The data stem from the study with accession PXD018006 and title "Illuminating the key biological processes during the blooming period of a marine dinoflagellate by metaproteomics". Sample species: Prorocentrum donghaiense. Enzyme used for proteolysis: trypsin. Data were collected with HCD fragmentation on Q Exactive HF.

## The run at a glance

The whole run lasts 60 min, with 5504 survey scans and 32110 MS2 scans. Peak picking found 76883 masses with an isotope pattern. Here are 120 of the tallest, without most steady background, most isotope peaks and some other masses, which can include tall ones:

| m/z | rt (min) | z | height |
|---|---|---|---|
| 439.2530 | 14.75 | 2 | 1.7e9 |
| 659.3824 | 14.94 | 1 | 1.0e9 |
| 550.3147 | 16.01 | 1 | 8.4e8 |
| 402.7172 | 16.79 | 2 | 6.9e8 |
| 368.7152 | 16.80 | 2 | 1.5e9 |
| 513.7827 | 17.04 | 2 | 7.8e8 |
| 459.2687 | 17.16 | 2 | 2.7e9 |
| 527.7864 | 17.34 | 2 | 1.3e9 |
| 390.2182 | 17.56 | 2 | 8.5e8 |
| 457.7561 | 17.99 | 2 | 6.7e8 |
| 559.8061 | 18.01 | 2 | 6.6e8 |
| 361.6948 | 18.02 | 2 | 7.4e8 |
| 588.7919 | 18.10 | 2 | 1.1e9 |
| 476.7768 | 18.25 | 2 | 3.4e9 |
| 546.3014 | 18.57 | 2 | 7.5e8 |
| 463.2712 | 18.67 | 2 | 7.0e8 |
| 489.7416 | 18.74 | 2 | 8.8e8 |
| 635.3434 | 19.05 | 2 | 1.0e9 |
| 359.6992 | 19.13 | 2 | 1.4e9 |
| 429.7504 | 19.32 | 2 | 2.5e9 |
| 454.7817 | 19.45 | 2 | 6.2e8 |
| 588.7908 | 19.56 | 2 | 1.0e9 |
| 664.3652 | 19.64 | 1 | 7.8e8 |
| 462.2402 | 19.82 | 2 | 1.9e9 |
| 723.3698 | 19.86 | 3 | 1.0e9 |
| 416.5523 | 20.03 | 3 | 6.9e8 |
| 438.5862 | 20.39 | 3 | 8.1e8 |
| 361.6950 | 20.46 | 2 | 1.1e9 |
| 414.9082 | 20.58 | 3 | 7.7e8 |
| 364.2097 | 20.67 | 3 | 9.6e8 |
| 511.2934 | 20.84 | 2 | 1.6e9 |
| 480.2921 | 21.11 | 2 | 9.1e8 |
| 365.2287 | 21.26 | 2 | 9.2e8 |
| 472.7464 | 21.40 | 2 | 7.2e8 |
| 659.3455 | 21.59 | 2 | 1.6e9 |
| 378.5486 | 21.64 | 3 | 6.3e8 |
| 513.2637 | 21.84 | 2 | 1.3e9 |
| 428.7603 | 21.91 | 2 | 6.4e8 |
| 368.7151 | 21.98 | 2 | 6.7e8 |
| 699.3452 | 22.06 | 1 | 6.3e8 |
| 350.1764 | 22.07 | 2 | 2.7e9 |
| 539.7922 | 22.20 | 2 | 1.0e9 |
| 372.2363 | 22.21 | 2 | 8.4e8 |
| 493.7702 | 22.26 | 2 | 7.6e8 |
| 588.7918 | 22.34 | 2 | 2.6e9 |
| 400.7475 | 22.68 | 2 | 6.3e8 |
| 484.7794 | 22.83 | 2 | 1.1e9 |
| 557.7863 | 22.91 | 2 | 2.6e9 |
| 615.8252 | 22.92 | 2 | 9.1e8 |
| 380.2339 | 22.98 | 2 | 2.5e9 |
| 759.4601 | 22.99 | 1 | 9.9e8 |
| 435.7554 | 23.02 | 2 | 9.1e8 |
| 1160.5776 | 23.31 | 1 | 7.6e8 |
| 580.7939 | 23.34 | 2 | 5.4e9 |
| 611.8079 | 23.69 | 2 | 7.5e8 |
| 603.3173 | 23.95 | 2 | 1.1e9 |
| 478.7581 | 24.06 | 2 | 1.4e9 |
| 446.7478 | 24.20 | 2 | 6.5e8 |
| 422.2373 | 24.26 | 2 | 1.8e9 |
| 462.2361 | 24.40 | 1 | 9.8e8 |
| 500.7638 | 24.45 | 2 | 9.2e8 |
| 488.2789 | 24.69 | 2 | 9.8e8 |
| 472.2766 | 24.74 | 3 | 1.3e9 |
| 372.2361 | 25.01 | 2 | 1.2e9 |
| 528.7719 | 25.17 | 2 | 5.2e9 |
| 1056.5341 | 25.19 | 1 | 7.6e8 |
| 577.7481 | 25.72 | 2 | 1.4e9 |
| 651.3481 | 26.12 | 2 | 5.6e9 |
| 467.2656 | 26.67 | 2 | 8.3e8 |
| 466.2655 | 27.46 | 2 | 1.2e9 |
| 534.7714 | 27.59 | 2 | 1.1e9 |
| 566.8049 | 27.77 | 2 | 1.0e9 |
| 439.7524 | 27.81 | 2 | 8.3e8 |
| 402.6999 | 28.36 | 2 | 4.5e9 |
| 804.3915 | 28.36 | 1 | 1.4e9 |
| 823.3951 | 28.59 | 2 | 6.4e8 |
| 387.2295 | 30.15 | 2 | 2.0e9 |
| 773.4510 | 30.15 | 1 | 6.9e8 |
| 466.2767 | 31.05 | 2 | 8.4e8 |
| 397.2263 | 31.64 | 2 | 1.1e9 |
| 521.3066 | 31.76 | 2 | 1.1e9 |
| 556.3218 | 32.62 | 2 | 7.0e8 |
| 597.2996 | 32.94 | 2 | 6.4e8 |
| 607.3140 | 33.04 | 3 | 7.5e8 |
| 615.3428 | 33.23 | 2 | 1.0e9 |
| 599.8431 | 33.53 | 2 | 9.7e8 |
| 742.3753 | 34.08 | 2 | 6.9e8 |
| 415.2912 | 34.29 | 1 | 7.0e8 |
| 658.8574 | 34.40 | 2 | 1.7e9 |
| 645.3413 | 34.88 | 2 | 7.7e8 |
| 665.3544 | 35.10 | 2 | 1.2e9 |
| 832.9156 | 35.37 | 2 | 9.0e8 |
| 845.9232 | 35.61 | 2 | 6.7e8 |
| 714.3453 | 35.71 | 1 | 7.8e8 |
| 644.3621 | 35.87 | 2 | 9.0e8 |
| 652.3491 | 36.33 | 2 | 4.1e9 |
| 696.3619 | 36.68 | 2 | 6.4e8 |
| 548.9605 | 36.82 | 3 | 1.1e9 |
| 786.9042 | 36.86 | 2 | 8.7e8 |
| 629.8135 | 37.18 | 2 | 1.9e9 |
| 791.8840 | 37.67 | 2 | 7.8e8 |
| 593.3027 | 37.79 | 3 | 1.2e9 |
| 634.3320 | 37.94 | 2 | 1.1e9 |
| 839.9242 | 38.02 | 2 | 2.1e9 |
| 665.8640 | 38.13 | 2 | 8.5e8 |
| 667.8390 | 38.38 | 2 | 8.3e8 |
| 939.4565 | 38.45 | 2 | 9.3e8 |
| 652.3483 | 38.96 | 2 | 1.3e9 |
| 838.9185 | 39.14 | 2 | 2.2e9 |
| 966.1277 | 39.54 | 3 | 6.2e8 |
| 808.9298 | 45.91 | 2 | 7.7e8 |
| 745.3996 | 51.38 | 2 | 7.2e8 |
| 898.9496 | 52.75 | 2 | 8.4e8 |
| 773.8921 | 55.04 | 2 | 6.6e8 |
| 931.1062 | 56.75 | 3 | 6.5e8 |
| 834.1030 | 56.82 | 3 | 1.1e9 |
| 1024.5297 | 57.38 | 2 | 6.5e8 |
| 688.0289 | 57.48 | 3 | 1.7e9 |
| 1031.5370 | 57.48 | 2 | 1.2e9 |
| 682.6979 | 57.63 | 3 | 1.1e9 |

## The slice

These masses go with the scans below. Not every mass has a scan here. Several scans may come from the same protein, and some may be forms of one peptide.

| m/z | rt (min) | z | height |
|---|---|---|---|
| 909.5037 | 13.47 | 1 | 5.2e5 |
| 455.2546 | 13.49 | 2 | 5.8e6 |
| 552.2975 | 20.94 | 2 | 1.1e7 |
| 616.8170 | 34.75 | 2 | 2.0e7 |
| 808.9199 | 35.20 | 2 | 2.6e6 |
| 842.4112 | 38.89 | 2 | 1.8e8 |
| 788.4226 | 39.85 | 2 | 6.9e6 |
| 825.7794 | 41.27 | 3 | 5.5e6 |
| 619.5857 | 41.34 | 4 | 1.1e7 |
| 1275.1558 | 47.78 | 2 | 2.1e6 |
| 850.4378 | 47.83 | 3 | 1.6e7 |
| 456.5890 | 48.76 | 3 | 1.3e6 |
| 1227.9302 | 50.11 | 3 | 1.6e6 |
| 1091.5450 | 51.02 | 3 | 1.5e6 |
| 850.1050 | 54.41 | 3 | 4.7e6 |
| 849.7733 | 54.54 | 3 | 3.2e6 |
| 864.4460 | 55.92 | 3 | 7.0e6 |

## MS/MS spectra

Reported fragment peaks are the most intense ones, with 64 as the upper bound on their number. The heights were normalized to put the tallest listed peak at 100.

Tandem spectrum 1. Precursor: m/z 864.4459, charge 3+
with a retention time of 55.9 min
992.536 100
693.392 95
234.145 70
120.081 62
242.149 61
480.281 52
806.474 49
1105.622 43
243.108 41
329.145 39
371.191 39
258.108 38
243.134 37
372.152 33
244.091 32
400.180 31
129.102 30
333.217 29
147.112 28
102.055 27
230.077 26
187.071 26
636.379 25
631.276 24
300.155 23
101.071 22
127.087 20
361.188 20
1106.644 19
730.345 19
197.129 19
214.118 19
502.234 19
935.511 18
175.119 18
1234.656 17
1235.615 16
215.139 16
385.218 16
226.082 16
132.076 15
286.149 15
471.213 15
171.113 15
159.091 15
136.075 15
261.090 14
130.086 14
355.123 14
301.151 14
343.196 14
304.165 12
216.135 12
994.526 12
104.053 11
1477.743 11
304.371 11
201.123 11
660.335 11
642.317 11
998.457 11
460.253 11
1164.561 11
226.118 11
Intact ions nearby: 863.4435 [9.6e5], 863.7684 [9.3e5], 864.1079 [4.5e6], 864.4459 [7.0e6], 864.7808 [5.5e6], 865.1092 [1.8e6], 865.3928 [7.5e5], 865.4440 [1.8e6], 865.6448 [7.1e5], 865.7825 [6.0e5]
Proposed sequence: GAIEM(+15.99)E(+14.02)VNK(+14.02)VNQELGEIGGVFVSK, probability 0.55 / GAIEM(+15.99)E(+14.02)VNKVNQE(+14.02)LGEIGGVFVSK, probability 0.10 / GAIE(+14.02)M(+15.99)E(+14.02)VNKVNQELGEIGGVFVSK, probability 0.05 / GAIEM(+15.99)EVNK(+14.02)VNQE(+14.02)LGEIGGVFVSK, probability 0.05
Same sequence; the site is what is uncertain.
Marked peaks (best match): 101.071: a(2) | 102.055: Imm-E | 104.053: Imm-M | 120.081: Imm-F | 129.102: y(1)-18 | 130.086: y(1)-17 | 147.112: y(1) | 171.113: internal LG | 187.071: internal GE | 214.118: internal VN | 215.139: internal IE-28 | 216.135: y(2)-18 | 234.145: y(2) | 242.149: b(3) | 243.108: internal NQ | 243.134: internal IE | 258.108: internal QE | 300.155: internal ELG | 304.165: internal GVF | 343.196: a(4) | 361.188: internal GGVF | 371.191: b(4) | 372.152: internal NQE | 480.281: y(4) | 693.392: y(7) | 806.474: y(8) | 935.511: y(9) | 992.536: y(10) | 1105.622: y(11) | 1234.656: y(12)

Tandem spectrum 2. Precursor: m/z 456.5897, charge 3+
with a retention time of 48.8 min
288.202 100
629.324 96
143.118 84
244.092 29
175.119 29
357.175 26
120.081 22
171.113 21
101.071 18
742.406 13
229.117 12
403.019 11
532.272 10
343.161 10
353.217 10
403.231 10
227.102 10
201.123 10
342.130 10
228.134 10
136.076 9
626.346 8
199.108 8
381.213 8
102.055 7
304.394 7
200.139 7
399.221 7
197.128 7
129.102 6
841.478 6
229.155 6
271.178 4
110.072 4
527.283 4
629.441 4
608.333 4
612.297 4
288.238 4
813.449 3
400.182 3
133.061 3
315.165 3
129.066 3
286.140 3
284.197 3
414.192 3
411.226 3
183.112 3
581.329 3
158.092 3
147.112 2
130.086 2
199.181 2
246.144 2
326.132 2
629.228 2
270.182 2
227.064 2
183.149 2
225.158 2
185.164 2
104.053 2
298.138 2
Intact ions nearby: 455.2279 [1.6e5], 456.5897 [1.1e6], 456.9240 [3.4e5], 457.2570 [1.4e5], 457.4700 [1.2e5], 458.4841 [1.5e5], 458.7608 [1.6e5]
Proposed sequence: unknown

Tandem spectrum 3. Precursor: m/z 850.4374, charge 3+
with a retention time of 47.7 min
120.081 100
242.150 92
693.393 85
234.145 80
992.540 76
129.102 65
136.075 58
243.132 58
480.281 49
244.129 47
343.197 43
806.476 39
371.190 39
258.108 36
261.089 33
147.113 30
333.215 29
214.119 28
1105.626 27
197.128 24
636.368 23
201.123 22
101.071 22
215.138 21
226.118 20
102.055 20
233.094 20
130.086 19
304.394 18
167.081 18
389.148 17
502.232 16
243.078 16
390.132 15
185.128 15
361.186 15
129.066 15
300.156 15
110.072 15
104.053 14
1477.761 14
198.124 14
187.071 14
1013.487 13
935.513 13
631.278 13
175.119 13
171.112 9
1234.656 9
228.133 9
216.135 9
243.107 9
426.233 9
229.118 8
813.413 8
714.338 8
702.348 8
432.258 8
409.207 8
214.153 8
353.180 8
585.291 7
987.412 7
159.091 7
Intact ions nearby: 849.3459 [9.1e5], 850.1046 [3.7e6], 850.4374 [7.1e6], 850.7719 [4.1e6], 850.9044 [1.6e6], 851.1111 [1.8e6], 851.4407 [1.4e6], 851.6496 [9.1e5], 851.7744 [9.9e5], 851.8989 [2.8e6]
Proposed sequence: GAIEM(+15.99)EVNKVNQDLGEIGGVFVSK, probability 0.99
Marked peaks: 101.071: a(2) | 102.055: Imm-E | 104.053: Imm-M | 120.081: Imm-F | 129.066: b(2) | 129.102: y(1)-18 | 130.086: y(1)-17 | 147.113: y(1) | 171.112: internal LG | 185.128: internal AI | 187.071: internal GE | 201.123: internal EV-28 | 214.119: internal VN | 214.153: a(3) | 215.138: internal IE-28 | 216.135: y(2)-18 | 228.133: internal IGG | 229.118: internal EV | 234.145: y(2) | 242.150: b(3) | 243.107: internal NQ | 243.132: internal IE | 300.156: internal LGE | 333.215: y(3) | 343.197: a(4) | 353.180: b(4)-18 | 361.186: internal GGVF | 371.190: b(4) | 480.281: y(4) | 636.368: y(6) | 693.393: y(7) | 806.476: y(8) | 935.513: y(9) | 992.540: y(10) | 1105.626: y(11)

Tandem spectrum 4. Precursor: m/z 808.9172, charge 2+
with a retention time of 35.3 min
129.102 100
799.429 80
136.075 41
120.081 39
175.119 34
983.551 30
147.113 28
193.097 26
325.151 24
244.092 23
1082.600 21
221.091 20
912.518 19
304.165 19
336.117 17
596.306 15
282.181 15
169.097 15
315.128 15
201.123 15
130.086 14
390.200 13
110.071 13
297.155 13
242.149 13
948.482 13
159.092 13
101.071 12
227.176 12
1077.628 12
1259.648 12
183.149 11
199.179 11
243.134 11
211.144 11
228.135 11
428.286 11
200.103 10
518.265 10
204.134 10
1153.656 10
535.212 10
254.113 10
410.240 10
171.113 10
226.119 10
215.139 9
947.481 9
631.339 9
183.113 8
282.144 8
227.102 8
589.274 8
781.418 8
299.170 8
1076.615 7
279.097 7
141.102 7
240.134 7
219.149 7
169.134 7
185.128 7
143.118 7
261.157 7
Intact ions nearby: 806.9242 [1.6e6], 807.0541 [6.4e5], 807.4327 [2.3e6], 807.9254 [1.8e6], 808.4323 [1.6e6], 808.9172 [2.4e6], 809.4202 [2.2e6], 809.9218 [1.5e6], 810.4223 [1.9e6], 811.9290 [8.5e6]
Proposed sequence: GYDQAVALPALQADGK, probability 0.99
Marked peaks: 101.071: Imm-Q | 129.102: y(1)-18 | 130.086: y(1)-17 | 136.075: Imm-Y | 147.113: y(1) | 193.097: a(2) | 204.134: y(2) | 221.091: b(2) | 242.149: internal AVA | 244.092: internal ADG | 282.181: internal ALP | 299.170: internal QAV | 315.128: internal DQA | 336.117: b(3) | 390.200: y(4) | 410.240: internal PALQ | 535.212: b(5) | 596.306: internal PALQAD | 631.339: y(6) | 781.418: y(8)-18 | 799.429: y(8) | 912.518: y(9) | 983.551: y(10) | 1153.656: y(12)

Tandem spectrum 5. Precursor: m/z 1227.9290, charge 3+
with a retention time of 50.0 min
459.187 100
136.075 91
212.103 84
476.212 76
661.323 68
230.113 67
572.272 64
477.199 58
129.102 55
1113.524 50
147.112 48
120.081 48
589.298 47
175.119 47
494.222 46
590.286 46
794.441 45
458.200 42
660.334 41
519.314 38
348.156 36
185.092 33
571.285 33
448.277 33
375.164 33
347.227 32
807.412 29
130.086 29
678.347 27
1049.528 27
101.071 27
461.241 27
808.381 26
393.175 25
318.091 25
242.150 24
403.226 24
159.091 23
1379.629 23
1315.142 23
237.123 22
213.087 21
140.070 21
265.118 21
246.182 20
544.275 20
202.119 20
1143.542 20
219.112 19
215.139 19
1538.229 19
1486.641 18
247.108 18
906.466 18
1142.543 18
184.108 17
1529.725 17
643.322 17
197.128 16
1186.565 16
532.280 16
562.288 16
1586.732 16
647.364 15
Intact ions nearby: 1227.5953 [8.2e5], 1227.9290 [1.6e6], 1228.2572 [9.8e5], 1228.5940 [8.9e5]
Proposed sequence: QTYTIAFVEGSLSPNPITFKEEDGM(+15.99)DFQATTVK via the M+1 peak, probability 0.25 / QTYTIAFVEGSLSPN(+0.98)PITFKEEDGM(+15.99)DFQATTVK, probability 0.20 / QTYTIAFVEGSLSPN(+0.98)PLTFKEEDGM(+15.99)DFQATTVK, probability 0.20
Marked peaks (best match): 101.071: a(1) | 120.081: Imm-F | 129.102: y(1)-18 | 130.086: y(1)-17 | 136.075: Imm-Y | 147.112: y(1) | 185.092: internal SP | 197.128: internal TI-18 | 202.119: a(2) | 212.103: b(2)-18 | 213.087: b(2)-17 | 215.139: internal TI | 219.112: internal AF | 230.113: b(2) | 237.123: internal TY-28 | 246.182: y(2) | 247.108: internal TY-18 | 265.118: internal TY | 347.227: y(3) | 375.164: b(3)-18 | 393.175: b(3) | 448.277: y(4) | 476.212: b(4)-18 | 477.199: b(4)-17 | 494.222: b(4) | 519.314: y(5) | 589.298: b(5)-18 | 590.286: b(5)-17 | 647.364: y(6) | 660.334: b(6)-18 | 661.323: b(6)-17 | 678.347: b(6) | 794.441: y(7) | 807.412: b(7)-18 | 808.381: b(7)-17 | 906.466: b(8)-18 | 1049.528: y(10)-64 | 1113.524: y(10) | 1142.543: y(20)^2 | 1486.641: y(13)

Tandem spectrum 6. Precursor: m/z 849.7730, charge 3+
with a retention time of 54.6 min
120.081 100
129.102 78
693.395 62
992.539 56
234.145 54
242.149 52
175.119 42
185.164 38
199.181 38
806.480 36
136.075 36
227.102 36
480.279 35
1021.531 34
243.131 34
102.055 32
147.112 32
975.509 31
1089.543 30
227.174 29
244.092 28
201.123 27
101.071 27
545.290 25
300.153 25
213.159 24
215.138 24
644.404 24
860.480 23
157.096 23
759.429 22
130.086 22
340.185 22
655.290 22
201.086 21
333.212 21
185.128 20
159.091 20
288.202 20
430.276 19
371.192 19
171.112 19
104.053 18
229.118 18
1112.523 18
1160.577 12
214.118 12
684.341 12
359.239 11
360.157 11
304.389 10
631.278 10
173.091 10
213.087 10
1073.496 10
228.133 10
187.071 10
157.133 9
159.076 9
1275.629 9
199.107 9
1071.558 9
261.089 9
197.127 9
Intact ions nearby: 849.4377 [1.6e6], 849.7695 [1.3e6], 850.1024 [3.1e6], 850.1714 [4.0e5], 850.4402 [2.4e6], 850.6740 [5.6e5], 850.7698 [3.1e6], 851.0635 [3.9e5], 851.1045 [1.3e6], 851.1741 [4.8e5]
Proposed sequence: GAIEMEVNKVNQELGEIGGVFVSK, probability 0.90
Marked peaks: 101.071: a(2) | 102.055: Imm-E | 104.053: Imm-M | 120.081: Imm-F | 129.102: y(1)-18 | 130.086: y(1)-17 | 147.112: y(1) | 214.118: internal GGV | 228.133: internal IGG | 234.145: y(2) | 242.149: b(3) | 300.153: internal ELG | 333.212: y(3) | 360.157: internal MEV | 371.192: b(4) | 480.279: y(4) | 631.278: b(6) | 693.395: y(7) | 806.480: y(8) | 975.509: y(10)-17 | 992.539: y(10) | 1071.558: b(10)

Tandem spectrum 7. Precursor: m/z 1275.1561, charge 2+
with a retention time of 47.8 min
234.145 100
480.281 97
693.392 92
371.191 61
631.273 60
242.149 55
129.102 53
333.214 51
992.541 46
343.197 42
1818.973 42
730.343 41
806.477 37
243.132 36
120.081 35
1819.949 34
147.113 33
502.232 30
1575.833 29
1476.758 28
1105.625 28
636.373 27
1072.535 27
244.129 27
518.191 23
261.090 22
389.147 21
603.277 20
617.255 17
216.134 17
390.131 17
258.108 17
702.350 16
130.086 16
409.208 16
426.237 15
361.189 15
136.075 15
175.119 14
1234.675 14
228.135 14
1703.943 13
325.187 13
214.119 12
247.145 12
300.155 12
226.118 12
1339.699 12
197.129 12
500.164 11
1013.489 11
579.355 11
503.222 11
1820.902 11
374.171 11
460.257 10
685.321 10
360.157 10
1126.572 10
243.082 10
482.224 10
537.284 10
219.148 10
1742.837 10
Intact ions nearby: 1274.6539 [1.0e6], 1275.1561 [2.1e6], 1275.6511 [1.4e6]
Proposed sequence: GAIEMEVN(+0.98)KVNQELGEIGGVFVSK via the M+1 peak, probability 0.90
Marked peaks: 120.081: Imm-F | 129.102: y(1)-18 | 130.086: y(1)-17 | 147.113: y(1) | 214.119: internal VN | 216.134: y(2)-18 | 219.148: internal VF-28 | 228.135: internal IGG | 234.145: y(2) | 242.149: b(3) | 243.082: internal EM-18 | 243.132: internal IE | 244.129: internal N(+0.98)K | 247.145: internal VF | 258.108: internal QE | 261.090: internal EM | 300.155: internal ELG | 333.214: y(3) | 343.197: a(4) | 360.157: internal MEV | 361.189: internal GGVF | 371.191: b(4) | 390.131: internal EME | 480.281: y(4) | 502.232: b(5) | 579.355: y(5) | 603.277: a(6) | 631.273: b(6) | 636.373: y(6) | 693.392: y(7) | 702.350: a(7) | 730.343: b(7) | 806.477: y(8) | 992.541: y(10) | 1072.535: b(10) | 1105.625: y(11) | 1234.675: y(12) | 1476.758: y(14) | 1575.833: y(15) | 1703.943: y(16) | 1742.837: b(16) | 1818.973: y(17)

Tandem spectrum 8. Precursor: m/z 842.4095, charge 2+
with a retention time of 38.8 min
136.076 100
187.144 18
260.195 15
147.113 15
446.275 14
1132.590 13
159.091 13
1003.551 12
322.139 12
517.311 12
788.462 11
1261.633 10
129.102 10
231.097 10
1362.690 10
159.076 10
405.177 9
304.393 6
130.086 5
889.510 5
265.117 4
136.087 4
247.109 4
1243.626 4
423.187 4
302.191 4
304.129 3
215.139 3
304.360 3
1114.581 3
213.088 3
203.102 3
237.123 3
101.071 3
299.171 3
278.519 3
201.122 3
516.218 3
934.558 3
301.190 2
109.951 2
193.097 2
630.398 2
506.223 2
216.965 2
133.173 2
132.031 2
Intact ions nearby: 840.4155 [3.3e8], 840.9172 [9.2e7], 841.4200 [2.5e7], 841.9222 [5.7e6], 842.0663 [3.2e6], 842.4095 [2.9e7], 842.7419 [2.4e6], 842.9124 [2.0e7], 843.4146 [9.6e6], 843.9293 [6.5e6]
Proposed sequence: no confident match

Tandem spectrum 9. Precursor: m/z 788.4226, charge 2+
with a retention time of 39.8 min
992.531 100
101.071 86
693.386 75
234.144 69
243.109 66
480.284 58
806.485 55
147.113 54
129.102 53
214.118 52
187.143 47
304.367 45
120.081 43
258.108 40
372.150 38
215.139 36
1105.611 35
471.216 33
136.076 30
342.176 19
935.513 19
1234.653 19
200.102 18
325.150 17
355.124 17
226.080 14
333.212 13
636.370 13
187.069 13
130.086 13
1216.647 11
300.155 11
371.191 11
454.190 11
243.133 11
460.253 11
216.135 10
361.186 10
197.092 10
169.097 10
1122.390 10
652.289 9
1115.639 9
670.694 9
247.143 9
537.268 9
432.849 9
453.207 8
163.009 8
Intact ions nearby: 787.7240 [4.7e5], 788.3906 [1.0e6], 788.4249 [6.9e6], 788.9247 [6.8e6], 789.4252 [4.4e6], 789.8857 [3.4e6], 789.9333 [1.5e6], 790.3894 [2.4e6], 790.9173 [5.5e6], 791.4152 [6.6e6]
Against scan 6, the neutral mass is about 971.47 Da lighter. The peaks in common include scan 6's y(1), y(2), y(3), y(4), y(7), y(8) and y(10).
Proposed sequence: VNQELGEIGGVFVSK, probability 0.99
Marked peaks: 101.071: Imm-Q | 120.081: Imm-F | 129.102: y(1)-18 | 130.086: y(1)-17 | 147.113: y(1) | 187.069: internal GE | 197.092: b(2)-17 | 214.118: b(2) | 215.139: internal EL-28 | 216.135: y(2)-18 | 234.144: y(2) | 243.109: internal NQ | 243.133: internal EL | 247.143: internal VF | 258.108: internal QE | 300.155: internal ELG | 325.150: b(3)-17 | 333.212: y(3) | 342.176: b(3) | 361.186: internal GGVF | 371.191: internal QEL | 372.150: internal NQE | 453.207: b(4)-18 | 454.190: b(4)-17 | 471.216: b(4) | 480.284: y(4) | 636.370: y(6) | 693.386: y(7) | 806.485: y(8) | 935.513: y(9) | 992.531: y(10) | 1105.611: y(11) | 1216.647: y(12)-18 | 1234.653: y(12)

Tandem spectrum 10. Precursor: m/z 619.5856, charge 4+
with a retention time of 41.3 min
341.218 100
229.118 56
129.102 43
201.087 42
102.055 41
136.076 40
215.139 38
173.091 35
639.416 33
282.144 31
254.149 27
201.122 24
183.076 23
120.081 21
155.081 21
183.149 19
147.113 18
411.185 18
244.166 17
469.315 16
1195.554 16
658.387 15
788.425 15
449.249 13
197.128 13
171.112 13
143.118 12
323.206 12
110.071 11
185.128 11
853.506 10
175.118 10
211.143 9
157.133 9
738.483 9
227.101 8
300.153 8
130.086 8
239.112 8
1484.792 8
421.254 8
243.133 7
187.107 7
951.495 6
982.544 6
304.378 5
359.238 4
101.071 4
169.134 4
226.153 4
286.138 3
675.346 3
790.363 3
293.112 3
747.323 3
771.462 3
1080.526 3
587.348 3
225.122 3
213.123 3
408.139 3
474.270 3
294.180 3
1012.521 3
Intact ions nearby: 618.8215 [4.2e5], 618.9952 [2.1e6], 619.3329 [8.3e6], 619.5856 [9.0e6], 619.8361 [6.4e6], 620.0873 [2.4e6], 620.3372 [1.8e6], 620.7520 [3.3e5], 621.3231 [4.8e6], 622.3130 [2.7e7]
Proposed sequence: EAVELPLTHPELYEDVGIKPPK via the M+1 peak, probability 0.99
Marked peaks: 102.055: a(1) | 110.071: Imm-H | 129.102: y(1)-18 | 130.086: y(1)-17 | 136.076: Imm-Y | 147.113: y(1) | 171.112: y(3)^2 | 173.091: a(2) | 183.076: b(2)-18 | 183.149: internal LP-28 | 197.128: internal LT-18 | 201.087: b(2) | 201.122: internal VE-28 | 211.143: internal LP | 215.139: internal LT | 225.122: internal EL-18 | 226.153: y(2)-18 | 227.101: internal PE | 229.118: internal VE | 239.112: internal TH | 243.133: internal EL | 244.166: y(2) | 282.144: b(3)-18 | 293.112: internal YE | 300.153: b(3) | 323.206: y(3)-18 | 341.218: y(3) | 408.139: internal YED | 411.185: b(4)-18 | 449.249: internal PLTH | 469.315: y(4) | 639.416: y(6) | 675.346: internal PLTHPE | 738.483: y(7) | 853.506: y(8) | 982.544: y(9) | 1484.792: y(13)

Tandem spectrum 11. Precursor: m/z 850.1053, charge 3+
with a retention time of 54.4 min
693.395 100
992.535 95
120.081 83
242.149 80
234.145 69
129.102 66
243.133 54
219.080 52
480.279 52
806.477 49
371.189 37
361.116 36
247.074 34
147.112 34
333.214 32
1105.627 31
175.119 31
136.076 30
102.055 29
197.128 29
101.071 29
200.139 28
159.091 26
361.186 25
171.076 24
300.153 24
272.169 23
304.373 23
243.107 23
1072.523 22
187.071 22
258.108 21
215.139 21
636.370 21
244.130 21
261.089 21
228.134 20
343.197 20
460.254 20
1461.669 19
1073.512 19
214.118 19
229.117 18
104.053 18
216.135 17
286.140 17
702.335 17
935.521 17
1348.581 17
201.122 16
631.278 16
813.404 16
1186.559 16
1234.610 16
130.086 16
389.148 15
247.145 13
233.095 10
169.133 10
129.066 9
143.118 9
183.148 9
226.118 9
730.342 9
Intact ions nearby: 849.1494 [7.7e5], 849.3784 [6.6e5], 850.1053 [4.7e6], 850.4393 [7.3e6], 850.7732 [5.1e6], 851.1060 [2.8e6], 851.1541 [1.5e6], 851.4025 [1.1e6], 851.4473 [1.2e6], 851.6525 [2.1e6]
Against scan 6, this peptide measures about 1.00 Da heavier. Recurring here: scan 6's b(6), y(1), y(2), y(3), y(4), y(7), y(8) and y(10).
Proposed sequence: GAIEMEVN(+0.98)KVNQELGEIGGVFVSK, probability 0.60 / GAIEMEVNKVN(+0.98)QELGEIGGVFVSK, probability 0.25
Marked peaks (best match): 101.071: a(2) | 102.055: Imm-E | 104.053: Imm-M | 120.081: Imm-F | 129.066: b(2) | 129.102: y(1)-18 | 130.086: y(1)-17 | 147.112: y(1) | 187.071: internal GE | 201.122: internal EV-28 | 214.118: internal VN | 215.139: internal IE-28 | 216.135: y(2)-18 | 228.134: internal IGG | 229.117: internal EV | 233.095: internal EM-28 | 234.145: y(2) | 242.149: b(3) | 243.107: internal NQ | 243.133: internal IE | 244.130: internal N(+0.98)K | 247.145: internal VF | 258.108: internal QE | 261.089: internal EM | 300.153: internal ELG | 333.214: y(3) | 343.197: a(4) | 361.186: internal GGVF | 371.189: b(4) | 480.279: y(4) | 631.278: b(6) | 636.370: y(6) | 693.395: y(7) | 730.342: b(7) | 806.477: y(8) | 935.521: y(9) | 992.535: y(10) | 1072.523: b(10) | 1105.627: y(11) | 1186.559: b(11)

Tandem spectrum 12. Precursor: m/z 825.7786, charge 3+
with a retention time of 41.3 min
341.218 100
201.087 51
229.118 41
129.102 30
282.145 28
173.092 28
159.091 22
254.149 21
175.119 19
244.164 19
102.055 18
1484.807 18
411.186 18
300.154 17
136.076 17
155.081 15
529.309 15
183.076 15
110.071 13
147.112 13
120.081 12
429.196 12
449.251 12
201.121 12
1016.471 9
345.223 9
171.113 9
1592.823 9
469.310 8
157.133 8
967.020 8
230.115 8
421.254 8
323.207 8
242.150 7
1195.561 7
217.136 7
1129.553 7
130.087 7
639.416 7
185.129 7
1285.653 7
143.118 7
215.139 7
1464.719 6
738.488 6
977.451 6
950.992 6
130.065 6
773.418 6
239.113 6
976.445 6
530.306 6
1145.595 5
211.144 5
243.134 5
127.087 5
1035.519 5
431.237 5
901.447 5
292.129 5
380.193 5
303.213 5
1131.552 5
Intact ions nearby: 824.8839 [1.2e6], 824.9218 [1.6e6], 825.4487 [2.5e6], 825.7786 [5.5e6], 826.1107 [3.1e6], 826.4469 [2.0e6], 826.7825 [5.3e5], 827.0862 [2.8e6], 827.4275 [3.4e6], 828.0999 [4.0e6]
Proposed sequence: EAVELPLTHPELYEDVGIKPPK via the M+1 peak, probability 0.99
Marked peaks: 102.055: a(1) | 110.071: Imm-H | 129.102: y(1)-18 | 130.087: y(1)-17 | 136.076: Imm-Y | 147.112: y(1) | 171.113: y(3)^2 | 173.092: a(2) | 183.076: b(2)-18 | 201.087: b(2) | 201.121: internal VE-28 | 211.144: internal LP | 215.139: internal LT | 229.118: internal VE | 239.113: internal TH | 243.134: internal EL | 244.164: y(2) | 282.145: b(3)-18 | 300.154: b(3) | 323.207: y(3)-18 | 341.218: y(3) | 411.186: b(4)-18 | 429.196: b(4) | 449.251: internal PLTH | 469.310: y(4) | 639.416: y(6) | 738.488: y(7) | 967.020: y(17)^2 | 1484.807: y(13)

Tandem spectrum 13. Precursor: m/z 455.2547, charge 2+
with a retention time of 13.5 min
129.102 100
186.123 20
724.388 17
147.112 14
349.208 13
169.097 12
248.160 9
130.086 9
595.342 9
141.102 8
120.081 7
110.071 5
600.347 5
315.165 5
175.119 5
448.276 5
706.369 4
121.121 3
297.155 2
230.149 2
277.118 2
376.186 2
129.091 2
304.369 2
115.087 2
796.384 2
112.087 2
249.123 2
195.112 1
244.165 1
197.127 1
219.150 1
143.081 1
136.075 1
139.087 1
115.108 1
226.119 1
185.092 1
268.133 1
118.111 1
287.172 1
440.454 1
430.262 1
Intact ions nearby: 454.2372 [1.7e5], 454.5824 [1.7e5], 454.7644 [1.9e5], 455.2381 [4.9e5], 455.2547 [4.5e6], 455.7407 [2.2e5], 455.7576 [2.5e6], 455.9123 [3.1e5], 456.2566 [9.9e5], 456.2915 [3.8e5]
Proposed sequence: GKEFVTTK, probability 0.99
Marked peaks: 120.081: Imm-F | 129.102: y(1)-18 | 130.086: y(1)-17 | 147.112: y(1) | 169.097: b(2)-17 | 186.123: b(2) | 230.149: y(2)-18 | 248.160: y(2) | 249.123: internal EF-28 | 277.118: internal EF | 287.172: a(3) | 297.155: b(3)-18 | 315.165: b(3) | 349.208: y(3) | 376.186: internal EFV | 430.262: y(4)-18 | 448.276: y(4) | 595.342: y(5) | 706.369: y(6)-18 | 724.388: y(6)

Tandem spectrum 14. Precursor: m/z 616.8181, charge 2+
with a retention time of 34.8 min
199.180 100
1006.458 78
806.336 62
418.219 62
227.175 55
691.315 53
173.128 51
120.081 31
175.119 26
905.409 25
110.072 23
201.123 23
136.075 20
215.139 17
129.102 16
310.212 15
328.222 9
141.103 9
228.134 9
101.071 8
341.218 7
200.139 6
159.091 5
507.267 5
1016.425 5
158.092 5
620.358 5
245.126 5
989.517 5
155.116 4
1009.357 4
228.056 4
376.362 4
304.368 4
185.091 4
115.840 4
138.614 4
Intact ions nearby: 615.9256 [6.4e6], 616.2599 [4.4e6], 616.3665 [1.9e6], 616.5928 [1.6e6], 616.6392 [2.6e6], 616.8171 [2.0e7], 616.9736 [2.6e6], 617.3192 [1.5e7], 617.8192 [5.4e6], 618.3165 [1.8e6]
Proposed sequence: ILTVDGTDWGR, probability 0.99
Marked peaks: 158.092: y(1)-17 | 159.091: Imm-W | 173.128: internal TV-28 | 175.119: y(1) | 199.180: a(2) | 201.123: internal TV | 215.139: internal LT | 227.175: b(2) | 310.212: b(3)-18 | 328.222: b(3) | 418.219: y(3) | 691.315: y(6) | 806.336: y(7) | 905.409: y(8) | 1006.458: y(9)

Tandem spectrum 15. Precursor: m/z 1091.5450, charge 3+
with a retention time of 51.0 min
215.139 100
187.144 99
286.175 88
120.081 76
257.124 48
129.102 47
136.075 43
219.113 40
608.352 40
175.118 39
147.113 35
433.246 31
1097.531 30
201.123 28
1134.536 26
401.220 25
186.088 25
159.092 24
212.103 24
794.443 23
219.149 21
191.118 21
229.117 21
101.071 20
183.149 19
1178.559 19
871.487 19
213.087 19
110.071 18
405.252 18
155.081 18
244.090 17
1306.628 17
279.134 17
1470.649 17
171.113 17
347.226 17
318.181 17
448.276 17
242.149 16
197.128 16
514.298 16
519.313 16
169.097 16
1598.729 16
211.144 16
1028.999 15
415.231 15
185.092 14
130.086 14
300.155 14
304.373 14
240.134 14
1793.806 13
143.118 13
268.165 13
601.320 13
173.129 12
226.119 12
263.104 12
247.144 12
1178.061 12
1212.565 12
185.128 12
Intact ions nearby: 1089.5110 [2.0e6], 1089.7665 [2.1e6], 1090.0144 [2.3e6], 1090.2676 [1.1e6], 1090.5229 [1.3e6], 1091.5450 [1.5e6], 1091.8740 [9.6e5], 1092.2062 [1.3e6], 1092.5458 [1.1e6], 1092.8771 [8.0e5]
Proposed sequence: TIAFVEGSLSPNPITFKEEDGMDFQATTVK, probability 0.50 / TIAFVEGSLSPNPLTFKEEDGMDFQATTVK, probability 0.50
Leucine and isoleucine cannot be told apart here.
Marked peaks (best match): 101.071: Imm-Q | 120.081: Imm-F | 129.102: y(1)-18 | 130.086: y(1)-17 | 147.113: y(1) | 173.129: internal SL-28 | 183.149: internal PI-28 | 185.092: internal SP | 185.128: internal IA | 187.144: a(2) | 191.118: internal AF-28 | 197.128: b(2)-18 | 201.123: internal SL | 211.144: internal PI | 212.103: internal PN | 215.139: b(2) | 219.113: internal AF | 219.149: internal FV-28 | 229.117: internal VE | 247.144: internal FV | 263.104: internal DF | 268.165: b(3)-18 | 286.175: b(3) | 318.181: internal AFV | 347.226: y(3) | 405.252: a(4) | 415.231: b(4)-18 | 433.246: b(4) | 448.276: y(4) | 514.298: b(5)-18 | 519.313: y(5) | 794.443: y(7) | 1028.999: y(18)^2 | 1097.531: y(10) | 1134.536: y(20)^2 | 1178.061: y(21)^2 | 1178.559: y(21)^2 iso1 | 1212.565: y(11) | 1306.628: y(24)^2 | 1470.649: y(13) | 1598.729: y(14)

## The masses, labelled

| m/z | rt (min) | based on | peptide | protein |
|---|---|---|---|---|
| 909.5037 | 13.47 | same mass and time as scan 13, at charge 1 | GKEFVTTK | Uncharacterized protein (A0ABN9PTQ1) |
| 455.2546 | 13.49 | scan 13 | GKEFVTTK | Uncharacterized protein (A0ABN9PTQ1) |
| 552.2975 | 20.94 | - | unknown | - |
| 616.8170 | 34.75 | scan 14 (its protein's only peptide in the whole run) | ILTVDGTDWGR | Uncharacterized protein (A0ABN9W8C1) (rests on one peptide) |
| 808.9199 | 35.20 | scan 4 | GYDQAVALPALQADGK | Uncharacterized protein (A0ABN9PTQ1) |
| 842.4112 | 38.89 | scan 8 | unknown | - |
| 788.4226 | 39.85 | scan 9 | VNQELGEIGGVFVSK | Uncharacterized protein (A0ABN9PTQ1) |
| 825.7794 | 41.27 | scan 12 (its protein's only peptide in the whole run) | EAVELPLTHPELYEDVGIKPPK via the M+1 peak | AAA+ ATPase domain-containing protein (A0ABN9X0D1) (rests on one peptide) |
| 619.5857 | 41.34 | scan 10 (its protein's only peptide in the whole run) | EAVELPLTHPELYEDVGIKPPK via the M+1 peak | AAA+ ATPase domain-containing protein (A0ABN9X0D1) (rests on one peptide) |
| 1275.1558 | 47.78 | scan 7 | GAIEMEVN(+0.98)KVNQELGEIGGVFVSK via the M+1 peak | Uncharacterized protein (A0ABN9PTQ1) |
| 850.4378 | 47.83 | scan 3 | GAIEM(+15.99)EVNKVNQDLGEIGGVFVSK | a variant or close relative of Uncharacterized protein (A0ABN9PTQ1) |
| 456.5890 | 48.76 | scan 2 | unknown | - |
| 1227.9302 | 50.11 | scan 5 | QTYTIAFVEGSLSPNPITFKEEDGM(+15.99)DFQATTVK via the M+1 peak (only a guess) | Uncharacterized protein (A0ABN9PTQ1), if the peptide is right |
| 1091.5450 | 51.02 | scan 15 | TIAFVEGSLSPNPITFKEEDGMDFQATTVK (I or L uncertain) | Uncharacterized protein (A0ABN9PTQ1) |
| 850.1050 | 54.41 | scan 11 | GAIEMEVN(+0.98)KVNQELGEIGGVFVSK (uncertain) | Uncharacterized protein (A0ABN9PTQ1) |
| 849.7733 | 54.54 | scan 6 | GAIEMEVNKVNQELGEIGGVFVSK | Uncharacterized protein (A0ABN9PTQ1) |
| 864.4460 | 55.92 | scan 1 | GAIEM(+15.99)E(+14.02)VNK(+14.02)VNQELGEIGGVFVSK (uncertain) | Uncharacterized protein (A0ABN9PTQ1), if the peptide is right |

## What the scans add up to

- Scans 3, 4, 6, 7, 9, 11, 13 and 15: 6 peptides of Uncharacterized protein (PCOR1329_LOCUS5913, A0ABN9PTQ1, Prorocentrum cordatum) or of its close relatives. Scans 1 and 5 may belong here too.